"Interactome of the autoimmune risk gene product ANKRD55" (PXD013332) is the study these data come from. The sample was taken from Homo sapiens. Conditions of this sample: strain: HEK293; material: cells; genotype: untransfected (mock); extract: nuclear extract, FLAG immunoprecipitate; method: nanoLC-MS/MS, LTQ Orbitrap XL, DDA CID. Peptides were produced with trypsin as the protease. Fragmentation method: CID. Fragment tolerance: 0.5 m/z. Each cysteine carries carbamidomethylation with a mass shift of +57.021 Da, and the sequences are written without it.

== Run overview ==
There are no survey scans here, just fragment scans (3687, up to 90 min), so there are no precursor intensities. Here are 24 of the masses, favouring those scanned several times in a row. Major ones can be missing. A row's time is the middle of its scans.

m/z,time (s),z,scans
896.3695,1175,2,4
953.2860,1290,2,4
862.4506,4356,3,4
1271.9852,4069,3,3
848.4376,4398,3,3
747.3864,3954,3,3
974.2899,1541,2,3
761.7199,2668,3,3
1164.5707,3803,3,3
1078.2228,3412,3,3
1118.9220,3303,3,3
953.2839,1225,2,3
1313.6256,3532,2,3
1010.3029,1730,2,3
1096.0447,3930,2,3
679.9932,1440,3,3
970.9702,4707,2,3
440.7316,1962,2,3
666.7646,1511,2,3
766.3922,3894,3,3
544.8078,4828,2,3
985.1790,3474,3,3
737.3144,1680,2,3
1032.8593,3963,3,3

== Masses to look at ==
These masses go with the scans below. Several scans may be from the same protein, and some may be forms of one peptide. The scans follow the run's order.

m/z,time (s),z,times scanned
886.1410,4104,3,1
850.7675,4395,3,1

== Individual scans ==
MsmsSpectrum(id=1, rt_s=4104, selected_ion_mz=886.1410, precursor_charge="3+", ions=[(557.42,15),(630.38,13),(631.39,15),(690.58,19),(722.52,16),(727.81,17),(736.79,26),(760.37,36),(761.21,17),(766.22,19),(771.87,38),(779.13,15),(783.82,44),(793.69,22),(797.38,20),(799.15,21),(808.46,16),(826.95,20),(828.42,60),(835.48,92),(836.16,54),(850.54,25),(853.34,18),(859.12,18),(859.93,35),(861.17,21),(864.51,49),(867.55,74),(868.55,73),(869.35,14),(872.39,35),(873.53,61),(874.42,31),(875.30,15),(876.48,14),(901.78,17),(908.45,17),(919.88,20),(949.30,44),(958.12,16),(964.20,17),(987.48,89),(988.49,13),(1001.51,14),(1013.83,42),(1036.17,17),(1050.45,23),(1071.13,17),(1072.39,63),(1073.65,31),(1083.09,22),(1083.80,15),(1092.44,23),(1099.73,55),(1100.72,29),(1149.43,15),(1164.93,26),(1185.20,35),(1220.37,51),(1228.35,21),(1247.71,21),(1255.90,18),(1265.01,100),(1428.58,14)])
Possible sequences:
* KSLEGDLEDLKDQIAQLEASLAAAK 99%
Annotation:
1265.01  y24++
835.48  y16++
987.48  b9
1072.39  y11
873.53  y9
828.42  b15++
1220.37  b23++
949.30  b17++
1013.83  b18++ or y19++
760.37  y8
872.39  b8
874.42  y9 13C
736.79  b13++
1164.93  y22++
1092.44  b20++
1255.90  b24++ or y24-H2O++
761.21  y8 13C
779.13  y15++
631.39  y7
1149.43  b21++
557.42  y16+++
1001.51  y10
1428.58  y14
630.38  b6
988.49  b9 13C

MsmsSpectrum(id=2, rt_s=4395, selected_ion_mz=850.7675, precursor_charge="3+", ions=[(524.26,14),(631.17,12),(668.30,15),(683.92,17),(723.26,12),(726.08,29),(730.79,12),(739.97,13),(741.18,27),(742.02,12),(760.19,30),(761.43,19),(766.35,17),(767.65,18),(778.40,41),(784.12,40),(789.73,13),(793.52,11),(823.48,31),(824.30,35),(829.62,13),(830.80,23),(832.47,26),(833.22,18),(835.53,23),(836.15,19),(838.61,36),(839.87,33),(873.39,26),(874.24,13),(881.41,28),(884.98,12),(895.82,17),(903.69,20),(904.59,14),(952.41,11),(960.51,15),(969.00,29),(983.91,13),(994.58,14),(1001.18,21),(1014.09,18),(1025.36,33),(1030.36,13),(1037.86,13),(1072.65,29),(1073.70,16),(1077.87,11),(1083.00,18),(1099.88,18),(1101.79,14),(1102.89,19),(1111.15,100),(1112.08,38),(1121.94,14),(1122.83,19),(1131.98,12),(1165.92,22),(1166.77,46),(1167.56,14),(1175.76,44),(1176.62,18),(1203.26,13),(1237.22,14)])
Against scan 1, this peptide measures about 106.12 Da lighter. Recurring here: that scan's y7, y8, y9, y11 and y16++. Moved by the same mass, divided by the ion's charge: that scan's b17++ to 895.82 (b16++ here).
Possible sequences:
* SLEGDLEDLKDQIAQLEASLAAAK with a sodium ion in place of a proton (+21.982 Da) (unlocalised) 90%
Annotation:
1111.15  y21++
1166.77  b22++ or y22-H2O++
1175.76  y22++
784.12  y22+++
839.87  b15++
760.19  y8
1072.65  y11
873.39  y9
835.53  y16++
1014.09  y19++
895.82  b16++
766.35  b7 or b14-H2O++
1073.70  y11 13C
960.51  b17++
874.24  y9 13C
739.97  b13++
631.17  y7

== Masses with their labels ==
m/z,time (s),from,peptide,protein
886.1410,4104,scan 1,KSLEGDLEDLKDQIAQLEASLAAAK,LMNB1
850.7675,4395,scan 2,SLEGDLEDLKDQIAQLEASLAAAK with a sodium ion in place of a proton (+21.982 Da); the site is not settled,LMNB1

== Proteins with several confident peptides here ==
- Scans 1 and 2: 2 peptides of Lamin-B1 (LMNB1, P20700). These scans cover residues 157-181 of its 586 residues.